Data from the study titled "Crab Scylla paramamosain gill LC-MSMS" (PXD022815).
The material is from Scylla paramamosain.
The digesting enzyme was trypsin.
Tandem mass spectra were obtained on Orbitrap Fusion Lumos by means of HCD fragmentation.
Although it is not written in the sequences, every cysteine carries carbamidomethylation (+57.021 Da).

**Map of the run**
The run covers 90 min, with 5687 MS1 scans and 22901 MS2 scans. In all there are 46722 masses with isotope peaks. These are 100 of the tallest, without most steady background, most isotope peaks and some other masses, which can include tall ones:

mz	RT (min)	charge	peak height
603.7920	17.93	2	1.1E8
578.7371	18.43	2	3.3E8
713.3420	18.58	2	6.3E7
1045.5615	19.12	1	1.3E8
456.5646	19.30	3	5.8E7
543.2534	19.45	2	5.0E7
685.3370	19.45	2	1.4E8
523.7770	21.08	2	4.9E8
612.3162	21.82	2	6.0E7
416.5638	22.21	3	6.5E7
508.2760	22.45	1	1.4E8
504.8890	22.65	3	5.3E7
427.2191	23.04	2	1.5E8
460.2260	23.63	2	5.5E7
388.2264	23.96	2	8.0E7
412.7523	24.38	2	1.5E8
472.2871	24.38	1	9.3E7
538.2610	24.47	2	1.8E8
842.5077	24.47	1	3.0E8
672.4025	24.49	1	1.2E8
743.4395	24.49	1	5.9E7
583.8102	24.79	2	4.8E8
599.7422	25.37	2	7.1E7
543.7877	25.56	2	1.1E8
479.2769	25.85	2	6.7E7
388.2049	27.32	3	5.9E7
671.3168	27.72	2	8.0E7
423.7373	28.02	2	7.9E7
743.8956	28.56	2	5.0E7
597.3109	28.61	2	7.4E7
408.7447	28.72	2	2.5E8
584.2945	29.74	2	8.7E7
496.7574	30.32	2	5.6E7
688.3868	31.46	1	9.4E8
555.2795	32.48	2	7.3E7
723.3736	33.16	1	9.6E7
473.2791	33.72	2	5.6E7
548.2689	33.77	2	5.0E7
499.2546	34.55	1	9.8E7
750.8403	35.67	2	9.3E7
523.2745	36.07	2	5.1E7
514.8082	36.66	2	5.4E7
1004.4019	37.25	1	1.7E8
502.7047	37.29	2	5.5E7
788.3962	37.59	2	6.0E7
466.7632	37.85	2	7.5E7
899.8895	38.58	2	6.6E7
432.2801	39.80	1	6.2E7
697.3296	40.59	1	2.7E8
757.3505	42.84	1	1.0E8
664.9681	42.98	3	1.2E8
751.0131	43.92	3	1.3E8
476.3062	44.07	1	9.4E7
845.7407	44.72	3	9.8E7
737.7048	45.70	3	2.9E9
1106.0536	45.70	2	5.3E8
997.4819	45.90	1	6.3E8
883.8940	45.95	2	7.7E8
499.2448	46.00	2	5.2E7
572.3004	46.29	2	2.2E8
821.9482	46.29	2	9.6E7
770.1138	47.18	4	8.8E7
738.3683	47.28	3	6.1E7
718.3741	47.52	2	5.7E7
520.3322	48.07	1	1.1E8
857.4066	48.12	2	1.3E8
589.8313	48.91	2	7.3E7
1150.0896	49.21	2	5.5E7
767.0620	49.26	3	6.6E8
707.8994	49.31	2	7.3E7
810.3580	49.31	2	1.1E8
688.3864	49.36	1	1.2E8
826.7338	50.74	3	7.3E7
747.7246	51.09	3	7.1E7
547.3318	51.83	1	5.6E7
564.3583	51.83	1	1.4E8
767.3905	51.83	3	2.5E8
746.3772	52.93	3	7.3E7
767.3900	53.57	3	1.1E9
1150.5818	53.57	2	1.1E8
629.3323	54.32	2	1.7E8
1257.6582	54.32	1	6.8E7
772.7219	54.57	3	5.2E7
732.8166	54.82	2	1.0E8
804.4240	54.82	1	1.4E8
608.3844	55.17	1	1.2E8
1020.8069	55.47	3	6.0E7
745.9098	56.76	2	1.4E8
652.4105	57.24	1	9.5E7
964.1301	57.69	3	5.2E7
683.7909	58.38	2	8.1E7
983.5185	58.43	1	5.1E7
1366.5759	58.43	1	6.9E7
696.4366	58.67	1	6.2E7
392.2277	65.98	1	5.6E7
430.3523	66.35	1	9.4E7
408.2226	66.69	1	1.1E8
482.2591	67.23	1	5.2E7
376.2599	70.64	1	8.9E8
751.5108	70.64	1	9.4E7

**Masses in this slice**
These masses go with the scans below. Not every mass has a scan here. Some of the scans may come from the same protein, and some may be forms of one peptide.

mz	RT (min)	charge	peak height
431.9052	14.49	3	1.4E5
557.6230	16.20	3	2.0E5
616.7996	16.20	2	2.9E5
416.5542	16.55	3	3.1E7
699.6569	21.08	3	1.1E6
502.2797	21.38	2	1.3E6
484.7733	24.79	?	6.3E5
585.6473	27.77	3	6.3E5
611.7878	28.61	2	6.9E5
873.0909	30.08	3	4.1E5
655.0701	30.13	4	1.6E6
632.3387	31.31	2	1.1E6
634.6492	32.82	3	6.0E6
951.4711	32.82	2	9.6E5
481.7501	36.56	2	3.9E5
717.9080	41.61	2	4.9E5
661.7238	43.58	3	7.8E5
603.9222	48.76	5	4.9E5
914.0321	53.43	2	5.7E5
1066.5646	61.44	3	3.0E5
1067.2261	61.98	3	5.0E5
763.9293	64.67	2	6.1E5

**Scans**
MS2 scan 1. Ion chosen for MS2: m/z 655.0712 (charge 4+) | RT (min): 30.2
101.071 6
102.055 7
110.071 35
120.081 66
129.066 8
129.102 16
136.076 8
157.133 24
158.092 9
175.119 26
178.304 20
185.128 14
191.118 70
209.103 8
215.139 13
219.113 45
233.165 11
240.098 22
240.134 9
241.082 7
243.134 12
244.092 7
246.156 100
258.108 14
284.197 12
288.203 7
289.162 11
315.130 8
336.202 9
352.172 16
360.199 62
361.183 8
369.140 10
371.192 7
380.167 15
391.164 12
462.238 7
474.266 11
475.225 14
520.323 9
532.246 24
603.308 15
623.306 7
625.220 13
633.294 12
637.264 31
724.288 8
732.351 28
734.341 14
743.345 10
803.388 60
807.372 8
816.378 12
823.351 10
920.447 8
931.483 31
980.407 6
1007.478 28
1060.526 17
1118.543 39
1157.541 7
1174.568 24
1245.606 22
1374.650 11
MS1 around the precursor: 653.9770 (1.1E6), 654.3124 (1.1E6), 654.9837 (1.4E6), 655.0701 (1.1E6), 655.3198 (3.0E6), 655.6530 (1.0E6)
Shortlist:
1. AIVVHAGEDDLGAGGHPSSLTTGN[+0.9840]AGGR 0.90
Protein: superoxide dismutase (O3P69_010509, A0AAW0TTE9)
Ion assignments:
102.055  imm. E
110.071  imm. H
157.133  a2
158.092  y1-NH3
175.119  y1
185.128  b2
240.098  internal-AGE-H2O
244.092  internal-GN[+0.9840]A
258.108  internal-AGE
284.197  b3
289.162  y3
336.202  internal-VVH
360.199  y4
475.225  y5
520.323  b5
532.246  y6
633.294  y7
734.341  y8
1007.478  b10
1118.543  y12

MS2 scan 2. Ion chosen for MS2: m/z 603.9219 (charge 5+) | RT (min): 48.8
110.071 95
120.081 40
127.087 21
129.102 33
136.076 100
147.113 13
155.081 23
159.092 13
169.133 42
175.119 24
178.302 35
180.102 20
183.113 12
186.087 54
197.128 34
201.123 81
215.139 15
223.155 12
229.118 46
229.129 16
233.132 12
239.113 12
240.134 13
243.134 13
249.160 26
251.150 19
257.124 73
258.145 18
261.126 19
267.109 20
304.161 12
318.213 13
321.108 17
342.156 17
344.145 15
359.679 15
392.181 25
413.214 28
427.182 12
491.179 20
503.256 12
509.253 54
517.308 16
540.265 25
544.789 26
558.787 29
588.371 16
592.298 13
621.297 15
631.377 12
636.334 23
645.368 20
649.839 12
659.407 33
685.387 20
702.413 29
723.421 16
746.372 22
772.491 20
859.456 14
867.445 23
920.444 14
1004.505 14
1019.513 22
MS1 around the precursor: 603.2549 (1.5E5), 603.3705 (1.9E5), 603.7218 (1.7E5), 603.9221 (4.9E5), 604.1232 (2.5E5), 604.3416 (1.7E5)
Shortlist:
1. VPPTGEVHIEGVISNLTPGLHGFHIHEK picked at isotope +1 0.90
Protein: superoxide dismutase (O3P69_010509, A0AAW0TTE9)
Ion assignments:
110.071  imm. H
120.081  imm. F
129.102  y1-H2O
147.113  y1
169.133  a2
197.128  b2
258.145  y2-H2O
342.156  internal-HGF
413.214  y3
558.787  b11^2
621.297  internal-PTGEVH
636.334  y11^2
867.445  y7
1004.505  y8

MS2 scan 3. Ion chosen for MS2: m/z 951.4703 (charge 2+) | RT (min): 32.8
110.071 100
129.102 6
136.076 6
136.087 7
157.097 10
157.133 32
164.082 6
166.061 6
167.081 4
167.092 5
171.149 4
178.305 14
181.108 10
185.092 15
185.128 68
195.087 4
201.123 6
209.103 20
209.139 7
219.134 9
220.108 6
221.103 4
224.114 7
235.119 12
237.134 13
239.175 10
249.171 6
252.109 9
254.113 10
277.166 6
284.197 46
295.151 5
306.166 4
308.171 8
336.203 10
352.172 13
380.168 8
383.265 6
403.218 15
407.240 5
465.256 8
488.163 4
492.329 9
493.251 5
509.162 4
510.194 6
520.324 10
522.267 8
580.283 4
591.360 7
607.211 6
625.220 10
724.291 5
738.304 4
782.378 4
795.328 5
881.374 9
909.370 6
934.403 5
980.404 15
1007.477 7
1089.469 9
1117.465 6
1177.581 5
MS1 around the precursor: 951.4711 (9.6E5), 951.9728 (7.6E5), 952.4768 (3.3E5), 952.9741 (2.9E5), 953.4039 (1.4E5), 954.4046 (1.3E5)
Compared with scan 1, this peptide measures about 715.33 Da lighter. The peaks in common include scan 1's b2, b3, b5 and b10. Shifted by that mass: scan 1's y12 to 403.218 (y4 here).
Shortlist:
1. AIVVHAGEDDLGAGGHPSSL 0.99
Protein: superoxide dismutase (O3P69_010509, A0AAW0TTE9)
Ion assignments:
110.071  imm. H
157.097  internal-PS-CO
157.133  a2
167.081  internal-PS-H2O
167.092  internal-GH-CO
181.108  internal-HA-CO
185.092  internal-PS
185.128  b2
195.087  internal-GH
201.123  y2-H2O
209.103  internal-HA
209.139  internal-VH-CO
219.134  y2
235.119  internal-HP
237.134  internal-VH
252.109  internal-GGH
284.197  b3
306.166  y3
308.171  internal-VHA
336.203  internal-VVH
383.265  b4
403.218  y4
407.240  internal-VVHA
492.329  a5
520.324  b5
522.267  y5-H2O
591.360  b6
782.378  y9
1007.477  b10
1177.581  b12

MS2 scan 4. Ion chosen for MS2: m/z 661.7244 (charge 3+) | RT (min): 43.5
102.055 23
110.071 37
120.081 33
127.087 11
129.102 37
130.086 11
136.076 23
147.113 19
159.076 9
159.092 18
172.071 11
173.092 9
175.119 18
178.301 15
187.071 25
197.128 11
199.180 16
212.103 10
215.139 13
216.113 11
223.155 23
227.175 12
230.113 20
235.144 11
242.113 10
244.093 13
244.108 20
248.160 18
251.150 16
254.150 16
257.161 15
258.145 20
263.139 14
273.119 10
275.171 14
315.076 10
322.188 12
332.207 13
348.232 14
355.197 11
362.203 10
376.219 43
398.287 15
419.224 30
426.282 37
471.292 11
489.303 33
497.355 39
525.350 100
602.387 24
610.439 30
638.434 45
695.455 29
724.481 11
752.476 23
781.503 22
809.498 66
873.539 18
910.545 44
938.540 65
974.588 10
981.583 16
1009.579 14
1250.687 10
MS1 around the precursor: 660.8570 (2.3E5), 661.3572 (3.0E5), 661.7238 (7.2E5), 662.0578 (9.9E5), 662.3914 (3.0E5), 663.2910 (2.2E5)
Shortlist:
1. RAVVVLGGGEATGTLILTQK 0.99
Protein: superoxide dismutase (O3P69_010509, A0AAW0TTE9)
Ion assignments:
102.055  imm. E
129.102  y1-H2O
130.086  y1-NH3
147.113  y1
159.076  internal-TG
172.071  internal-GGG
173.092  internal-AT
187.071  internal-GE
197.128  internal-TL-H2O
199.180  internal-LI-CO
212.103  internal-TQ-H2O
215.139  internal-TL
227.175  internal-LI
230.113  internal-TQ
244.093  internal-GGE
257.161  y2-H2O
258.145  y2-NH3
275.171  y2
348.232  b7^2
376.219  y3
398.287  a4
426.282  b4
471.292  y4-H2O
489.303  y4
497.355  a5
525.350  b5
602.387  y5
610.439  a6
638.434  b6
695.455  b7
724.481  a8
752.476  b8
781.503  a9
809.498  b9
873.539  y8
910.545  a10
938.540  b10
974.588  y9
981.583  a11
1009.579  b11
1250.687  b14-H2O

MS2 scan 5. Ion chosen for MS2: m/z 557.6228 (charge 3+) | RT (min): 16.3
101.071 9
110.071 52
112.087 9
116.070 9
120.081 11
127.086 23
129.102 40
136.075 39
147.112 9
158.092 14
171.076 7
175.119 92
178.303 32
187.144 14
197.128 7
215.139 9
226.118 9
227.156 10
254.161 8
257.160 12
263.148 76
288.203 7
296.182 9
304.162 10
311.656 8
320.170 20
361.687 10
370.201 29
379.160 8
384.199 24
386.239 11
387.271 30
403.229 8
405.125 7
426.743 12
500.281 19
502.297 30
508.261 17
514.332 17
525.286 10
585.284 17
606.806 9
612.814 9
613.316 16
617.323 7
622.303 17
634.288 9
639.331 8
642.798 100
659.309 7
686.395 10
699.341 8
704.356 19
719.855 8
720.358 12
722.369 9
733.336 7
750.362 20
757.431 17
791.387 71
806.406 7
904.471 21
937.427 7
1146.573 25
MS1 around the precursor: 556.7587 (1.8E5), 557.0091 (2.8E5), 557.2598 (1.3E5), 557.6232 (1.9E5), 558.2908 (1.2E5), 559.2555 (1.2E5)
Shortlist:
1. RRPDNQISSDDIVR 0.99
Protein: Vacuolar-sorting protein SNF8 (O3P69_015221, A0AAW0T570)
Ion assignments:
101.071  imm. Q
112.087  imm. R-NH3
158.092  y1-NH3
175.119  y1
254.161  internal-RP
257.160  y2-NH3
263.148  b4^2
296.182  b2-NH3
311.656  b5-NH3^2
320.170  b5^2
384.199  b6^2
387.271  y3
405.125  internal-SSDD
502.297  y4
508.261  b4-NH3
525.286  b4
585.284  b10^2
617.323  y5
622.303  b5-NH3
634.288  b11-NH3^2
639.331  b5
642.798  b11^2
699.341  b12^2
704.356  y6
750.362  b6-NH3
791.387  y7
904.471  y8
1146.573  y10

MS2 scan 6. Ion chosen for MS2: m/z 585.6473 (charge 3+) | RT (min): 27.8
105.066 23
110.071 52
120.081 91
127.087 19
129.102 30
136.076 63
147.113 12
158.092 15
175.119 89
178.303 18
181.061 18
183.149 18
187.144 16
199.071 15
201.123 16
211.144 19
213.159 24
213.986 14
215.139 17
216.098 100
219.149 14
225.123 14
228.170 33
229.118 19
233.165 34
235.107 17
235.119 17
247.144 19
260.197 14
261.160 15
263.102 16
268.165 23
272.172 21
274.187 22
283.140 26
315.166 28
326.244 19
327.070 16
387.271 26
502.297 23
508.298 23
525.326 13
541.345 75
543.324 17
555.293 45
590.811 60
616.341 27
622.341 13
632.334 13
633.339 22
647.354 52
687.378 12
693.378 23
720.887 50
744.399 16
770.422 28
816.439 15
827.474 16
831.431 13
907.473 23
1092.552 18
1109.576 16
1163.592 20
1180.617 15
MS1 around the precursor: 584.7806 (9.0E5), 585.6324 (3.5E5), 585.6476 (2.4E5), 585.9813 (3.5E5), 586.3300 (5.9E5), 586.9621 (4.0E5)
Shortlist:
1. SQVFLAGGGEVANPRPR 0.99
Protein: Chitin-binding type-2 domain-containing protein (O3P69_007596, A0AAW0UXH3)
Ion assignments:
120.081  imm. F
158.092  y1-NH3
175.119  y1
199.071  b2-NH3
201.123  internal-EV-CO
216.098  b2
219.149  internal-VF-CO
229.118  internal-EV
233.165  internal-FL-CO
247.144  internal-VF
261.160  internal-FL
272.172  y2
283.140  internal-ANP
315.166  b3
508.298  y4-NH3
525.326  y4
555.293  y11^2
590.811  y12^2
622.341  y5-NH3
647.354  y13^2
693.378  y6-NH3
720.887  y14^2
770.422  y15^2
1092.552  y11-NH3
1109.576  y11
1163.592  y12-NH3
1180.617  y12

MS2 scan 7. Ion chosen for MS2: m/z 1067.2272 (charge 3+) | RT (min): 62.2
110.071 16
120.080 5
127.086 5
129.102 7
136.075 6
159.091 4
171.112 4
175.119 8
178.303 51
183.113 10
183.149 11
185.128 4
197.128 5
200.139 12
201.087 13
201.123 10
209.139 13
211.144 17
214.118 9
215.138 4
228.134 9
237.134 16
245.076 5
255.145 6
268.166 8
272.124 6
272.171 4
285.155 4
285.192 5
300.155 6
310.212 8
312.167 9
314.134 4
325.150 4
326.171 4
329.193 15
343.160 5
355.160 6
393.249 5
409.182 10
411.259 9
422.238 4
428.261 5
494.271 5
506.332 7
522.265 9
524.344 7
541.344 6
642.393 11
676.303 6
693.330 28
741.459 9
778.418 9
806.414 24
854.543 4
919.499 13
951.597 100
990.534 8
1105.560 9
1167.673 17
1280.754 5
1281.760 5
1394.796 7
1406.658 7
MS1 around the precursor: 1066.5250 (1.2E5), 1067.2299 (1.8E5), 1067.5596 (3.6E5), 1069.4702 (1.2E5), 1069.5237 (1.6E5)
Shortlist:
1. HVGDLGNILADEN[+0.9840]GVAEVNITDPLVTLVGPR picked at isotope +1 0.90
Protein: superoxide dismutase (O3P69_010509, A0AAW0TTE9)
Ion assignments:
110.071  imm. H
171.112  internal-LG
175.119  y1
183.113  internal-VT-H2O
183.149  internal-PL-CO
185.128  internal-LA
197.128  internal-IT-H2O
200.139  internal-NI-CO
201.087  internal-AE
201.123  internal-VT
209.139  a2
211.144  internal-PL
214.118  internal-VN
215.138  internal-IT
228.134  internal-NI
237.134  b2
245.076  internal-DE
255.145  y2-NH3
272.124  internal-VGD
272.171  y2
285.155  internal-LGN
300.155  internal-LAD
310.212  internal-PLV
312.167  y3-NH3
314.134  internal-TDP
325.150  internal-EVN-H2O
326.171  internal-DPL
329.193  y3
343.160  internal-EVN
409.182  b4
411.259  internal-PLVT
428.261  y4
494.271  a5
522.265  b5
524.344  internal-PLVTL
541.344  y5
642.393  y6
676.303  b7-NH3
693.330  b7
741.459  y7
778.418  a8
806.414  b8
854.543  y8
919.499  b9
951.597  y9
990.534  b10
1105.560  b11
1167.673  y11
1280.754  y12
1281.760  y12 isotope
1394.796  y13
1406.658  b14

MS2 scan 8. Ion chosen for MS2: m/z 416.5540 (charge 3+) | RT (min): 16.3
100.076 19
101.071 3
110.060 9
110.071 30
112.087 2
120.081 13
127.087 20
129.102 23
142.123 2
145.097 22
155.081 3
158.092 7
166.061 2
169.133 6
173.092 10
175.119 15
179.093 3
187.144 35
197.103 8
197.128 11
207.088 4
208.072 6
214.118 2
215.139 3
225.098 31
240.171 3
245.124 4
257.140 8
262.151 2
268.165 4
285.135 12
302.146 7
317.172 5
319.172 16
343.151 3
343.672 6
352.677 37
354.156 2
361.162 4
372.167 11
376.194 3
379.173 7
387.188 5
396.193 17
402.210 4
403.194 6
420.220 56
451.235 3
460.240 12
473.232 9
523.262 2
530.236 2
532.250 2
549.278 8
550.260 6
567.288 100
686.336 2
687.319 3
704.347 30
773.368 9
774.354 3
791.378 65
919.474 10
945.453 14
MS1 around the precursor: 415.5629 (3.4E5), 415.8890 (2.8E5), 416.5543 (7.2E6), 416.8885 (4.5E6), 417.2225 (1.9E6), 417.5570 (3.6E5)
Shortlist: no reliable match

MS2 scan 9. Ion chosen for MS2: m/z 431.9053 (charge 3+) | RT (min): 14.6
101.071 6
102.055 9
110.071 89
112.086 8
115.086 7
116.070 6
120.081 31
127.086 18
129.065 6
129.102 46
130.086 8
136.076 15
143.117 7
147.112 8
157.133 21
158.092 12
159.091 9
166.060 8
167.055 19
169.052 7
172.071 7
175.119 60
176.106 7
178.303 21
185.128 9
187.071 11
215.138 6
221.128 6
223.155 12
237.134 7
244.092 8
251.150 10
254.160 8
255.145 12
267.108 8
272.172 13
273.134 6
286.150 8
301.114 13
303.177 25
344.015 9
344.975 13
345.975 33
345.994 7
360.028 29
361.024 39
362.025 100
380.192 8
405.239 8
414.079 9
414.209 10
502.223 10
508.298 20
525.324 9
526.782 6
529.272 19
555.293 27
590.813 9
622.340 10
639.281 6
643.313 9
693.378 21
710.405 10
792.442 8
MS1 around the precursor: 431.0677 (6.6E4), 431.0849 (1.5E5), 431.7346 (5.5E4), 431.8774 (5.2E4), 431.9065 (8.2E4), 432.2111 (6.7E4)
Against scan 6, this peptide measures about 461.23 Da lighter. Recurring here: scan 6's y1, y2, y4, y11^2 and y12^2.
Shortlist:
1. LAGGGEVANPRPR 0.99
Protein: Chitin-binding type-2 domain-containing protein (O3P69_007596, A0AAW0UXH3)
Ion assignments:
102.055  imm. E
112.086  imm. R-NH3
157.133  a2
158.092  y1-NH3
172.071  internal-GGG
175.119  y1
185.128  b2
244.092  internal-GGE
254.160  y2-H2O
255.145  y2-NH3
272.172  y2
301.114  internal-GGGE
405.239  y7^2
508.298  y4-NH3
525.324  y4
526.782  y10^2
555.293  y11^2
590.813  y12^2
622.340  y5-NH3
693.378  y6-NH3
710.405  y6
792.442  y7-NH3

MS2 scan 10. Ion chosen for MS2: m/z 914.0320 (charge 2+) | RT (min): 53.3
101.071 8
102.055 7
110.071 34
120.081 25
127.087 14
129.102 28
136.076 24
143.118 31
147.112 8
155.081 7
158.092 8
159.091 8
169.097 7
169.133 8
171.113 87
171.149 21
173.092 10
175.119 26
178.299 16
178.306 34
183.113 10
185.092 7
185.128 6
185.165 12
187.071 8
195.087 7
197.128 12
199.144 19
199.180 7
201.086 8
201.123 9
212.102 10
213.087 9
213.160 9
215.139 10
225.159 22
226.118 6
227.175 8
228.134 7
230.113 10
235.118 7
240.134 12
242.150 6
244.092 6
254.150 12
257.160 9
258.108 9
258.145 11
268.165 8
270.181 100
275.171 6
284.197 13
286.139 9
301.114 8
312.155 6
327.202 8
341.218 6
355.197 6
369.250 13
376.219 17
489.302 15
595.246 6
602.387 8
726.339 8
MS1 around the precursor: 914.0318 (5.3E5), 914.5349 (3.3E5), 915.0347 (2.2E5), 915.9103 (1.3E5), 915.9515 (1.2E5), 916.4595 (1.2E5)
Compared with scan 4, the neutral mass is about 156.10 Da lighter. The peaks in common include scan 4's y1, y2, y3, y4 and y5. Moved by the same mass: scan 4's b4 to 270.181 (b3 here), b5 to 369.250 (b4 here).
Shortlist:
1. AVVVLGGGEATGTLILTQK 0.90
Protein: superoxide dismutase (O3P69_010509, A0AAW0TTE9)
Ion assignments:
101.071  imm. Q
102.055  imm. E
129.102  y1-H2O
143.118  a2
147.112  y1
171.113  b2
212.102  internal-ATG-H2O
228.134  internal-LGG
230.113  internal-ATG
244.092  internal-GGE
257.160  y2-H2O
258.108  internal-GEA
258.145  y2-NH3
270.181  b3
275.171  y2
301.114  internal-GGGE
327.202  internal-VLGG
369.250  b4
376.219  y3
489.302  y4
602.387  y5

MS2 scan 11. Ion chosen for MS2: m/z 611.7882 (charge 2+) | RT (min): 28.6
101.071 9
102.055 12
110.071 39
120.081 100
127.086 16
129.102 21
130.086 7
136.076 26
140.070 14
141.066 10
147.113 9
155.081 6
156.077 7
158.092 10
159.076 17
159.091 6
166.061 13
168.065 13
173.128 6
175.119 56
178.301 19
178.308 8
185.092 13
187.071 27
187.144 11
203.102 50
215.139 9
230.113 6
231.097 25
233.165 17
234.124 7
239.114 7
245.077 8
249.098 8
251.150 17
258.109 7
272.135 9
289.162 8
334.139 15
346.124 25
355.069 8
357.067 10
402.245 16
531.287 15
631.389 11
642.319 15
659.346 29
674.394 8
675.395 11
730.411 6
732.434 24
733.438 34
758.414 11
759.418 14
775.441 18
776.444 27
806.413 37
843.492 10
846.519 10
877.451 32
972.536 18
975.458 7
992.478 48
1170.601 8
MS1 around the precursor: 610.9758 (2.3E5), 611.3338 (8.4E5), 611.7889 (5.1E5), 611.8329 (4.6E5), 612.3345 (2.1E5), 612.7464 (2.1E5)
Shortlist:
1. TEDAFQELNR 0.99
Protein: Programmed cell death protein 10 dimerisation domain-containing protein (O3P69_012991, A0AAW0TRX7)
Ion assignments:
101.071  imm. Q
102.055  imm. E
120.081  imm. F
158.092  y1-NH3
159.076  internal-DA-CO
175.119  y1
187.071  internal-DA
203.102  a2
230.113  internal-QE-CO
231.097  b2
245.077  internal-ED
258.109  internal-QE
272.135  y2-NH3
289.162  y2
334.139  internal-DAF
346.124  b3
402.245  y3
531.287  y4
642.319  y5-NH3
659.346  y5
806.413  y6
877.451  y7
975.458  y8-NH3
992.478  y8

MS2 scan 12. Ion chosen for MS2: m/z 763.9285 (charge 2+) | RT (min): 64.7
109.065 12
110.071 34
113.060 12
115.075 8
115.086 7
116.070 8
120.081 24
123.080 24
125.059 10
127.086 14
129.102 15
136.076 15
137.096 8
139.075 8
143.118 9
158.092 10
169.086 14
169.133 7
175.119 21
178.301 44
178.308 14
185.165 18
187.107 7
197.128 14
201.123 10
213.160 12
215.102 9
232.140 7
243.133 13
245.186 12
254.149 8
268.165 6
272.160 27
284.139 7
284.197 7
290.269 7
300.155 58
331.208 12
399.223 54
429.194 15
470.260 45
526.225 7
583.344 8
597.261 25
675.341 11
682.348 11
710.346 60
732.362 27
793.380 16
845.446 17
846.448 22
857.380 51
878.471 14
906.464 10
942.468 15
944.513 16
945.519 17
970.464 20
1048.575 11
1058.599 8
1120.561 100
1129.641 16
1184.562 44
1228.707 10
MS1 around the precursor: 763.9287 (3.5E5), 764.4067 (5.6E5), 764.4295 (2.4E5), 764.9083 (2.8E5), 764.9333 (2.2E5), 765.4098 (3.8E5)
Shortlist:
1. [+42.0106]-SGIVALVLGGTGEVGR 0.98
Protein: Protein HTATIP2 (O3P69_000517, A0AAW0UWS9)
Ion assignments:
158.092  y1-NH3
175.119  y1
232.140  y2
272.160  a3
284.197  internal-IVA
300.155  b3
331.208  y3
399.223  b4
470.260  b5
583.344  b6
675.341  y7
732.362  y8
845.446  y9
944.513  y10
945.519  y10 isotope

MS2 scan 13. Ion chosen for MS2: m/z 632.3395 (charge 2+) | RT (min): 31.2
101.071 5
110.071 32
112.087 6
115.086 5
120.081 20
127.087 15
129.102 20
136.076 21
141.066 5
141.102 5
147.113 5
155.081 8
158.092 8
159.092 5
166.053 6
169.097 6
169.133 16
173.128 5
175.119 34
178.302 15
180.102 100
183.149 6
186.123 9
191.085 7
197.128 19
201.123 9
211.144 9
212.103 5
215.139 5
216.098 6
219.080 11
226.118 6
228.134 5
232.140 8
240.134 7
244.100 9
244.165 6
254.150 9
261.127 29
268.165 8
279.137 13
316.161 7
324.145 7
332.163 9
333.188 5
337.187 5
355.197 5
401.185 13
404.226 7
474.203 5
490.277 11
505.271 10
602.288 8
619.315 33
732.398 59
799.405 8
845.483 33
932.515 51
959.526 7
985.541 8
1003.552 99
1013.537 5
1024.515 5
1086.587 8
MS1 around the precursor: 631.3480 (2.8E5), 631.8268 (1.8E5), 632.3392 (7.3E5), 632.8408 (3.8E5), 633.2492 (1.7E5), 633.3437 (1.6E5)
Shortlist:
1. LM[+15.9949]ASIINTATGR 0.99
Protein: 3-hydroxyisobutyrate dehydrogenase (O3P69_001143, A0AAW0UT38)
Ion assignments:
112.087  imm. R-NH3
158.092  y1-NH3
173.128  internal-SI-CO
175.119  y1
191.085  internal-M[+15.9949]A-CO
197.128  b2-CH4SO
201.123  internal-SI
216.098  internal-NT
219.080  internal-M[+15.9949]A
228.134  internal-IN
232.140  y2
261.127  b2
268.165  b3-CH4SO
316.161  y3-NH3
332.163  b3
333.188  y3
355.197  b4-CH4SO
401.185  b4-H2O
404.226  y4
505.271  y5
602.288  y6-NH3
619.315  y6
732.398  y7
845.483  y8
932.515  y9
985.541  y10-H2O
1003.552  y10
1086.587  y11-CH4SO

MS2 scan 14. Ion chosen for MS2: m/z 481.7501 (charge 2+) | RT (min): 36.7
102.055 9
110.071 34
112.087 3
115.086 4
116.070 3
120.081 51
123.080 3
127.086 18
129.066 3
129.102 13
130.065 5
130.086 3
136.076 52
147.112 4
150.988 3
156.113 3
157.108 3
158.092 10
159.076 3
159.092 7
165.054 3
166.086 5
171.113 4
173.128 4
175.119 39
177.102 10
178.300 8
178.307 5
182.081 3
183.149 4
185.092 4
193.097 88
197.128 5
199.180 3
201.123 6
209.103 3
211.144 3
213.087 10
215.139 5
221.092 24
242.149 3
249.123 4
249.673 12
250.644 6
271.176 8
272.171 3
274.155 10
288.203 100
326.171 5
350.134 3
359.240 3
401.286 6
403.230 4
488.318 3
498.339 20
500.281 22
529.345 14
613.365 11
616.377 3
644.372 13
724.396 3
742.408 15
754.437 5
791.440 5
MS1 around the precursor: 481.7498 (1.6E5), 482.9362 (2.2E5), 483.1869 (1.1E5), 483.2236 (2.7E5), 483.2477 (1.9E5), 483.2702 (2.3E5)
Shortlist:
1. GYELPDIR 0.99
Protein: Large ribosomal subunit protein uL15m (O3P69_012214, A0AAW0TC55)
Ion assignments:
102.055  imm. E
112.087  imm. R-NH3
136.076  imm. Y
157.108  y1-H2O
158.092  y1-NH3
175.119  y1
183.149  internal-LP-CO
185.092  internal-PD-CO
193.097  a2
211.144  internal-LP
213.087  internal-PD
221.092  b2
250.644  y4^2
271.176  y2-NH3
288.203  y2
326.171  internal-LPD
350.134  b3
403.230  y3
500.281  y4
613.365  y5
724.396  y6-H2O
742.408  y6

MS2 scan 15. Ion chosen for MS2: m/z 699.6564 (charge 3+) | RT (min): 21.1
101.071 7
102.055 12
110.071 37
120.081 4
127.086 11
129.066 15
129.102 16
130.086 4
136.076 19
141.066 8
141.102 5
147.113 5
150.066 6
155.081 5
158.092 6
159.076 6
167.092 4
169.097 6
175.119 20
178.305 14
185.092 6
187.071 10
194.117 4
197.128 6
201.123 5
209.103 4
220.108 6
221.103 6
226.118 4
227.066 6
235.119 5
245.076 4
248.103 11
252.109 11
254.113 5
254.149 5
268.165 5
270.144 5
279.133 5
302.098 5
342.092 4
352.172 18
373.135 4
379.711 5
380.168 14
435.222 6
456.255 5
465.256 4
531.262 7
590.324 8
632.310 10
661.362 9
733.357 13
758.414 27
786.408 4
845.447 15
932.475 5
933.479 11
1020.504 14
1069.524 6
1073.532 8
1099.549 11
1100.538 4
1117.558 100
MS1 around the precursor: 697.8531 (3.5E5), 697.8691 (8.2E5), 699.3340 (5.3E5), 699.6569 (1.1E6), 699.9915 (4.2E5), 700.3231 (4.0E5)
Shortlist:
1. AGEDDLGAGGHPSSLTTGNAGGR 0.90
Protein: superoxide dismutase (O3P69_010509, A0AAW0TTE9)
Ion assignments:
101.071  a2
102.055  imm. E
110.071  imm. H
129.066  b2
141.066  internal-TG-H2O
158.092  y1-NH3
159.076  internal-TG
175.119  y1
185.092  internal-PS
187.071  internal-GE
201.123  internal-SL
227.066  internal-ED-H2O
235.119  internal-HP
245.076  internal-ED
252.109  internal-GGH
302.098  internal-GED
373.135  b4
531.262  y6
632.310  y7
733.357  y8
933.479  y10
1020.504  y11
1099.549  y12-H2O
1100.538  y12-NH3
1117.558  y12

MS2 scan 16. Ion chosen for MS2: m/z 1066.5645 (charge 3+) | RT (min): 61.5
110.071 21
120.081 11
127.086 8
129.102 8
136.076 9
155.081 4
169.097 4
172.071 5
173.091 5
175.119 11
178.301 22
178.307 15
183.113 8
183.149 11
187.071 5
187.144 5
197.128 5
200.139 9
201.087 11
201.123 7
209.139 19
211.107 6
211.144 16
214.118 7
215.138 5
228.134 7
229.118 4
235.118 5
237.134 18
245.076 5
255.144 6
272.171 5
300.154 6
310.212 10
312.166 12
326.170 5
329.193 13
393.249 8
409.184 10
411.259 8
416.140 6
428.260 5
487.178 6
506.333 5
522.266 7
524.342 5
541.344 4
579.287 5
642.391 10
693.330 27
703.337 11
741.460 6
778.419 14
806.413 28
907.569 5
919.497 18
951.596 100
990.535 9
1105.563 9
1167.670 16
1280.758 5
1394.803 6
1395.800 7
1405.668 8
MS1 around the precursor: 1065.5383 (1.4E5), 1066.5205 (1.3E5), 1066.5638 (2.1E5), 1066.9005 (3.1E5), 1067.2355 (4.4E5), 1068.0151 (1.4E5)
Shortlist:
1. HVGDLGNILADENGVAEVNITDPLVTLVGPR 0.99
Protein: superoxide dismutase (O3P69_010509, A0AAW0TTE9)
Ion assignments:
110.071  imm. H
127.086  internal-GP-CO
155.081  internal-GP
172.071  internal-GN
173.091  internal-AE-CO
175.119  y1
183.113  internal-VT-H2O
183.149  internal-PL-CO
187.071  internal-AD
187.144  internal-IT-CO
197.128  internal-IT-H2O
200.139  internal-NI-CO
201.087  internal-AE
201.123  internal-VT
209.139  a2
211.144  internal-PL
214.118  internal-VN
215.138  internal-IT
228.134  internal-NI
229.118  internal-DL
237.134  b2
245.076  internal-DE
255.144  y2-NH3
272.171  y2
300.154  internal-LAD
310.212  internal-PLV
312.166  y3-NH3
326.170  internal-DPL
329.193  y3
409.184  b4
411.259  internal-PLVT
416.140  internal-DENG
428.260  y4
522.266  b5
524.342  internal-PLVTL
541.344  y5
579.287  b6
642.391  y6
693.330  b7
703.337  b14^2
741.460  y7
778.419  a8
806.413  b8
919.497  b9
951.596  y9
990.535  b10
1105.563  b11
1167.670  y11
1280.758  y12
1394.803  y13
1395.800  y13 isotope
1405.668  b14

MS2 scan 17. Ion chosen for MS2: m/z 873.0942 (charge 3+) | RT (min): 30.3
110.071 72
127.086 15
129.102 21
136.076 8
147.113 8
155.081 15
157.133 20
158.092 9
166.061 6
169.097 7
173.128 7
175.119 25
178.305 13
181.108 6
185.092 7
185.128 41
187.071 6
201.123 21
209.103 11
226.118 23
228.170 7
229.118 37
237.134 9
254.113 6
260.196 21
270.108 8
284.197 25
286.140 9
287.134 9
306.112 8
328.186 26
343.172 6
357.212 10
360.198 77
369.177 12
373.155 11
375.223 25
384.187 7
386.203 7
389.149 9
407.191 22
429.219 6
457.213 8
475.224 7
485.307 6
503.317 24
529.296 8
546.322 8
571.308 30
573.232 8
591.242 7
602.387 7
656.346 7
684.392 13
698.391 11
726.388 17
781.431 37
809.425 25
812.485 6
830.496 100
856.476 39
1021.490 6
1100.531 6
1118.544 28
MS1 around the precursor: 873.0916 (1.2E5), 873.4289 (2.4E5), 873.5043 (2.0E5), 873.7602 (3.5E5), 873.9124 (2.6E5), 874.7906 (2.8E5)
Same neutral mass as scan 1, at another charge and at about the same time. Recurring here: scan 1's b2, b3, y1, y4, y5 and y12.
Shortlist:
1. AIVVHAGEDDLGAGGHPSSLTTGN[+0.9840]AGGR 0.80
2. something unlisted 0.20
Protein: superoxide dismutase (O3P69_010509, A0AAW0TTE9), if the peptide is right
Ion assignments:
110.071  imm. H
157.133  a2
158.092  y1-NH3
175.119  y1
185.128  b2
284.197  b3
286.140  internal-DLG
343.172  y4-NH3
360.198  y4
475.224  y5
1021.490  y11
1100.531  y12-H2O
1118.544  y12

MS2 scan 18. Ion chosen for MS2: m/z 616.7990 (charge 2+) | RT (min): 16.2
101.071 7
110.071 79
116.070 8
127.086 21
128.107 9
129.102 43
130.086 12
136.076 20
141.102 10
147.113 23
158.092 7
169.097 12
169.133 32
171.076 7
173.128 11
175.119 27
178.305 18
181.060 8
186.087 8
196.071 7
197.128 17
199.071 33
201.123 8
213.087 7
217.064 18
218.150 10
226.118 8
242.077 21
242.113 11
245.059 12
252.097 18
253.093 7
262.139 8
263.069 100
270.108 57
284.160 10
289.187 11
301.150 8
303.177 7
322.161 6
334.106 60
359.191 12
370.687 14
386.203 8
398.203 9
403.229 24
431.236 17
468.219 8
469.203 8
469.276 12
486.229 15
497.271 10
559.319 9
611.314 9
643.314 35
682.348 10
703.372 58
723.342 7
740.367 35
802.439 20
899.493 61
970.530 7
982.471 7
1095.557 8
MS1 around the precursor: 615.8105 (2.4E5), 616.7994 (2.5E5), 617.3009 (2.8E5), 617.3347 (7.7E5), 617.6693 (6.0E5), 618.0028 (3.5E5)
Shortlist:
1. M[+15.9949]DAPVSGGVNAAK 0.99
Protein: 3-hydroxyisobutyrate dehydrogenase (O3P69_001143, A0AAW0UT38)
Ion assignments:
129.102  y1-H2O
130.086  y1-NH3
147.113  y1
199.071  b2-CH4SO
201.123  y2-NH3
218.150  y2
245.059  b2-H2O
263.069  b2
270.108  b3-CH4SO
284.160  internal-PVS
289.187  y3
301.150  internal-VSGG
334.106  b3
386.203  y4-NH3
398.203  internal-PVSGG
403.229  y4
497.271  internal-PVSGGV
559.319  y6
703.372  y8
802.439  y9
899.493  y10
970.530  y11

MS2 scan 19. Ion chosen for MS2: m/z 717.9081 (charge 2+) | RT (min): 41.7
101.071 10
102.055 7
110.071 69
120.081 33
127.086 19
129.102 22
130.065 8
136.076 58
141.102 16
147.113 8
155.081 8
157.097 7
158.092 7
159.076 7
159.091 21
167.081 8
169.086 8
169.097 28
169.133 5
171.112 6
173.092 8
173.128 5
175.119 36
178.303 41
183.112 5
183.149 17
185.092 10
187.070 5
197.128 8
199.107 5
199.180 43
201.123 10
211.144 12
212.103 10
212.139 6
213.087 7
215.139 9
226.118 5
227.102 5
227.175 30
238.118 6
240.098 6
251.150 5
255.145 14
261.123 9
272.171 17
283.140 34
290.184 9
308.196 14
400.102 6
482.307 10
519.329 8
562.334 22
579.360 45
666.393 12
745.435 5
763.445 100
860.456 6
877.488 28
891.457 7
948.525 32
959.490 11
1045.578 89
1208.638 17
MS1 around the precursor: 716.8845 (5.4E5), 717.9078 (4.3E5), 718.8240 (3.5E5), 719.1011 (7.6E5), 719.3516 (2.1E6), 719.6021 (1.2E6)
Shortlist:
1. ILYPANPSPPIPR 0.99
Protein: superoxide dismutase (O3P69_010509, A0AAW0TTE9)
Ion assignments:
136.076  imm. Y
141.102  internal-PA-CO
157.097  internal-PS-CO
158.092  y1-NH3
167.081  internal-PS-H2O
169.097  internal-PA
175.119  y1
183.149  internal-PI-CO
185.092  internal-PS
199.180  a2
211.144  internal-PI
212.103  internal-NP
227.175  b2
255.145  y2-NH3
261.123  internal-YP
272.171  y2
283.140  internal-PAN
308.196  internal-PPI
482.307  y4
562.334  y5-NH3
579.360  y5
666.393  y6
745.435  y7-H2O
763.445  y7
860.456  y8-NH3
877.488  y8
948.525  y9
1045.578  y10
1208.638  y11

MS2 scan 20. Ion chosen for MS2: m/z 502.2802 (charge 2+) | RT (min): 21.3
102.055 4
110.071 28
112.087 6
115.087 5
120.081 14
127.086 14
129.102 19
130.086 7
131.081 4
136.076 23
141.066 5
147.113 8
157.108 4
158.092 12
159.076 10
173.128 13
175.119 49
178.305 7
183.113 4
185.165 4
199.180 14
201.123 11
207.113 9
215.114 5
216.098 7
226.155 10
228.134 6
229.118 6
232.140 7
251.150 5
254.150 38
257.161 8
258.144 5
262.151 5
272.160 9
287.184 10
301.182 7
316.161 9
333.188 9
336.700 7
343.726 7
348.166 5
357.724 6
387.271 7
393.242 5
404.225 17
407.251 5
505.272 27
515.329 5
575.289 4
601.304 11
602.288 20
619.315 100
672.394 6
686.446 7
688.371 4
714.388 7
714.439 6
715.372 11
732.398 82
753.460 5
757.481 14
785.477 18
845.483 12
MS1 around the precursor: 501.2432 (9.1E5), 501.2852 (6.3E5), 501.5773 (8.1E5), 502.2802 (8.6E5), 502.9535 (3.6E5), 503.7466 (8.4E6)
Compared with scan 13, the neutral mass is about 260.12 Da lighter. Shared peaks include that scan's y1, y2, y3, y4, y5, y6, y7 and y8.
Shortlist:
1. ASIINTATGR 0.99
Protein: 3-hydroxyisobutyrate dehydrogenase (O3P69_001143, A0AAW0UT38)
Ion assignments:
112.087  imm. R-NH3
131.081  a2
141.066  b2-H2O
157.108  y1-H2O
158.092  y1-NH3
159.076  b2
173.128  internal-SI-CO
175.119  y1
183.113  internal-SI-H2O
201.123  internal-SI
215.114  y2-NH3
216.098  internal-NT
228.134  internal-IN
232.140  y2
254.150  b3-H2O
272.160  b3
316.161  y3-NH3
333.188  y3
404.225  y4
505.272  y5
601.304  y6-H2O
602.288  y6-NH3
619.315  y6
714.388  y7-H2O
715.372  y7-NH3
732.398  y7
845.483  y8

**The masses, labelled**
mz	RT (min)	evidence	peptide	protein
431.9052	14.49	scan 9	LAGGGEVANPRPR	Chitin-binding type-2 domain-containing protein (A0AAW0UXH3)
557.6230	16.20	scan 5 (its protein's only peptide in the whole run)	RRPDNQISSDDIVR	Vacuolar-sorting protein SNF8 (A0AAW0T570) (rests on one peptide)
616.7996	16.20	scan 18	M[+15.9949]DAPVSGGVNAAK	3-hydroxyisobutyrate dehydrogenase (A0AAW0UT38)
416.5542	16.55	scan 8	unlabelled	-
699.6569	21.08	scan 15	AGEDDLGAGGHPSSLTTGNAGGR	superoxide dismutase (A0AAW0TTE9)
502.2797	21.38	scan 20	ASIINTATGR	3-hydroxyisobutyrate dehydrogenase (A0AAW0UT38)
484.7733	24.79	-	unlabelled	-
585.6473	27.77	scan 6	SQVFLAGGGEVANPRPR	Chitin-binding type-2 domain-containing protein (A0AAW0UXH3)
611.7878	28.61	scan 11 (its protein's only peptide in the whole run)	TEDAFQELNR	Programmed cell death protein 10 dimerisation domain-containing protein (A0AAW0TRX7) (rests on one peptide)
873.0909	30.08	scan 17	AIVVHAGEDDLGAGGHPSSLTTGN[+0.9840]AGGR (uncertain)	superoxide dismutase (A0AAW0TTE9), if the peptide is right
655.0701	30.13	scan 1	AIVVHAGEDDLGAGGHPSSLTTGN[+0.9840]AGGR	superoxide dismutase (A0AAW0TTE9)
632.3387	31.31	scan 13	LM[+15.9949]ASIINTATGR	3-hydroxyisobutyrate dehydrogenase (A0AAW0UT38)
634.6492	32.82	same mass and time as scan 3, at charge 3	AIVVHAGEDDLGAGGHPSSL	superoxide dismutase (A0AAW0TTE9)
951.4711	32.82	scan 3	AIVVHAGEDDLGAGGHPSSL	superoxide dismutase (A0AAW0TTE9)
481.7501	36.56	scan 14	GYELPDIR	Large ribosomal subunit protein uL15m (A0AAW0TC55)
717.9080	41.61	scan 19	ILYPANPSPPIPR	superoxide dismutase (A0AAW0TTE9)
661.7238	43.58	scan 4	RAVVVLGGGEATGTLILTQK	superoxide dismutase (A0AAW0TTE9)
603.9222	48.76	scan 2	VPPTGEVHIEGVISNLTPGLHGFHIHEK picked at isotope +1	superoxide dismutase (A0AAW0TTE9)
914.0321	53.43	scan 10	AVVVLGGGEATGTLILTQK	superoxide dismutase (A0AAW0TTE9)
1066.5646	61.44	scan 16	HVGDLGNILADENGVAEVNITDPLVTLVGPR	superoxide dismutase (A0AAW0TTE9)
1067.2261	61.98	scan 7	HVGDLGNILADEN[+0.9840]GVAEVNITDPLVTLVGPR picked at isotope +1	superoxide dismutase (A0AAW0TTE9)
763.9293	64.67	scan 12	[+42.0106]-SGIVALVLGGTGEVGR	Protein HTATIP2 (A0AAW0UWS9)

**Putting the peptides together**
- Scans 1, 2, 3, 4, 7, 10, 15, 16 and 19: 8 peptides of superoxide dismutase (O3P69_010509, A0AAW0TTE9). These scans cover residues 159-219, 249-279 and 285-312 of its 735 residues. Scan 17 may belong here too.
- Scans 6 and 9: 2 peptides of Chitin-binding type-2 domain-containing protein (O3P69_007596, A0AAW0UXH3). These scans cover residues 244-260 of its 273 residues.
- Scans 13, 18 and 20: 3 peptides of 3-hydroxyisobutyrate dehydrogenase (O3P69_001143, A0AAW0UT38). These scans cover residues 153-165 and 237-248 of its 333 residues.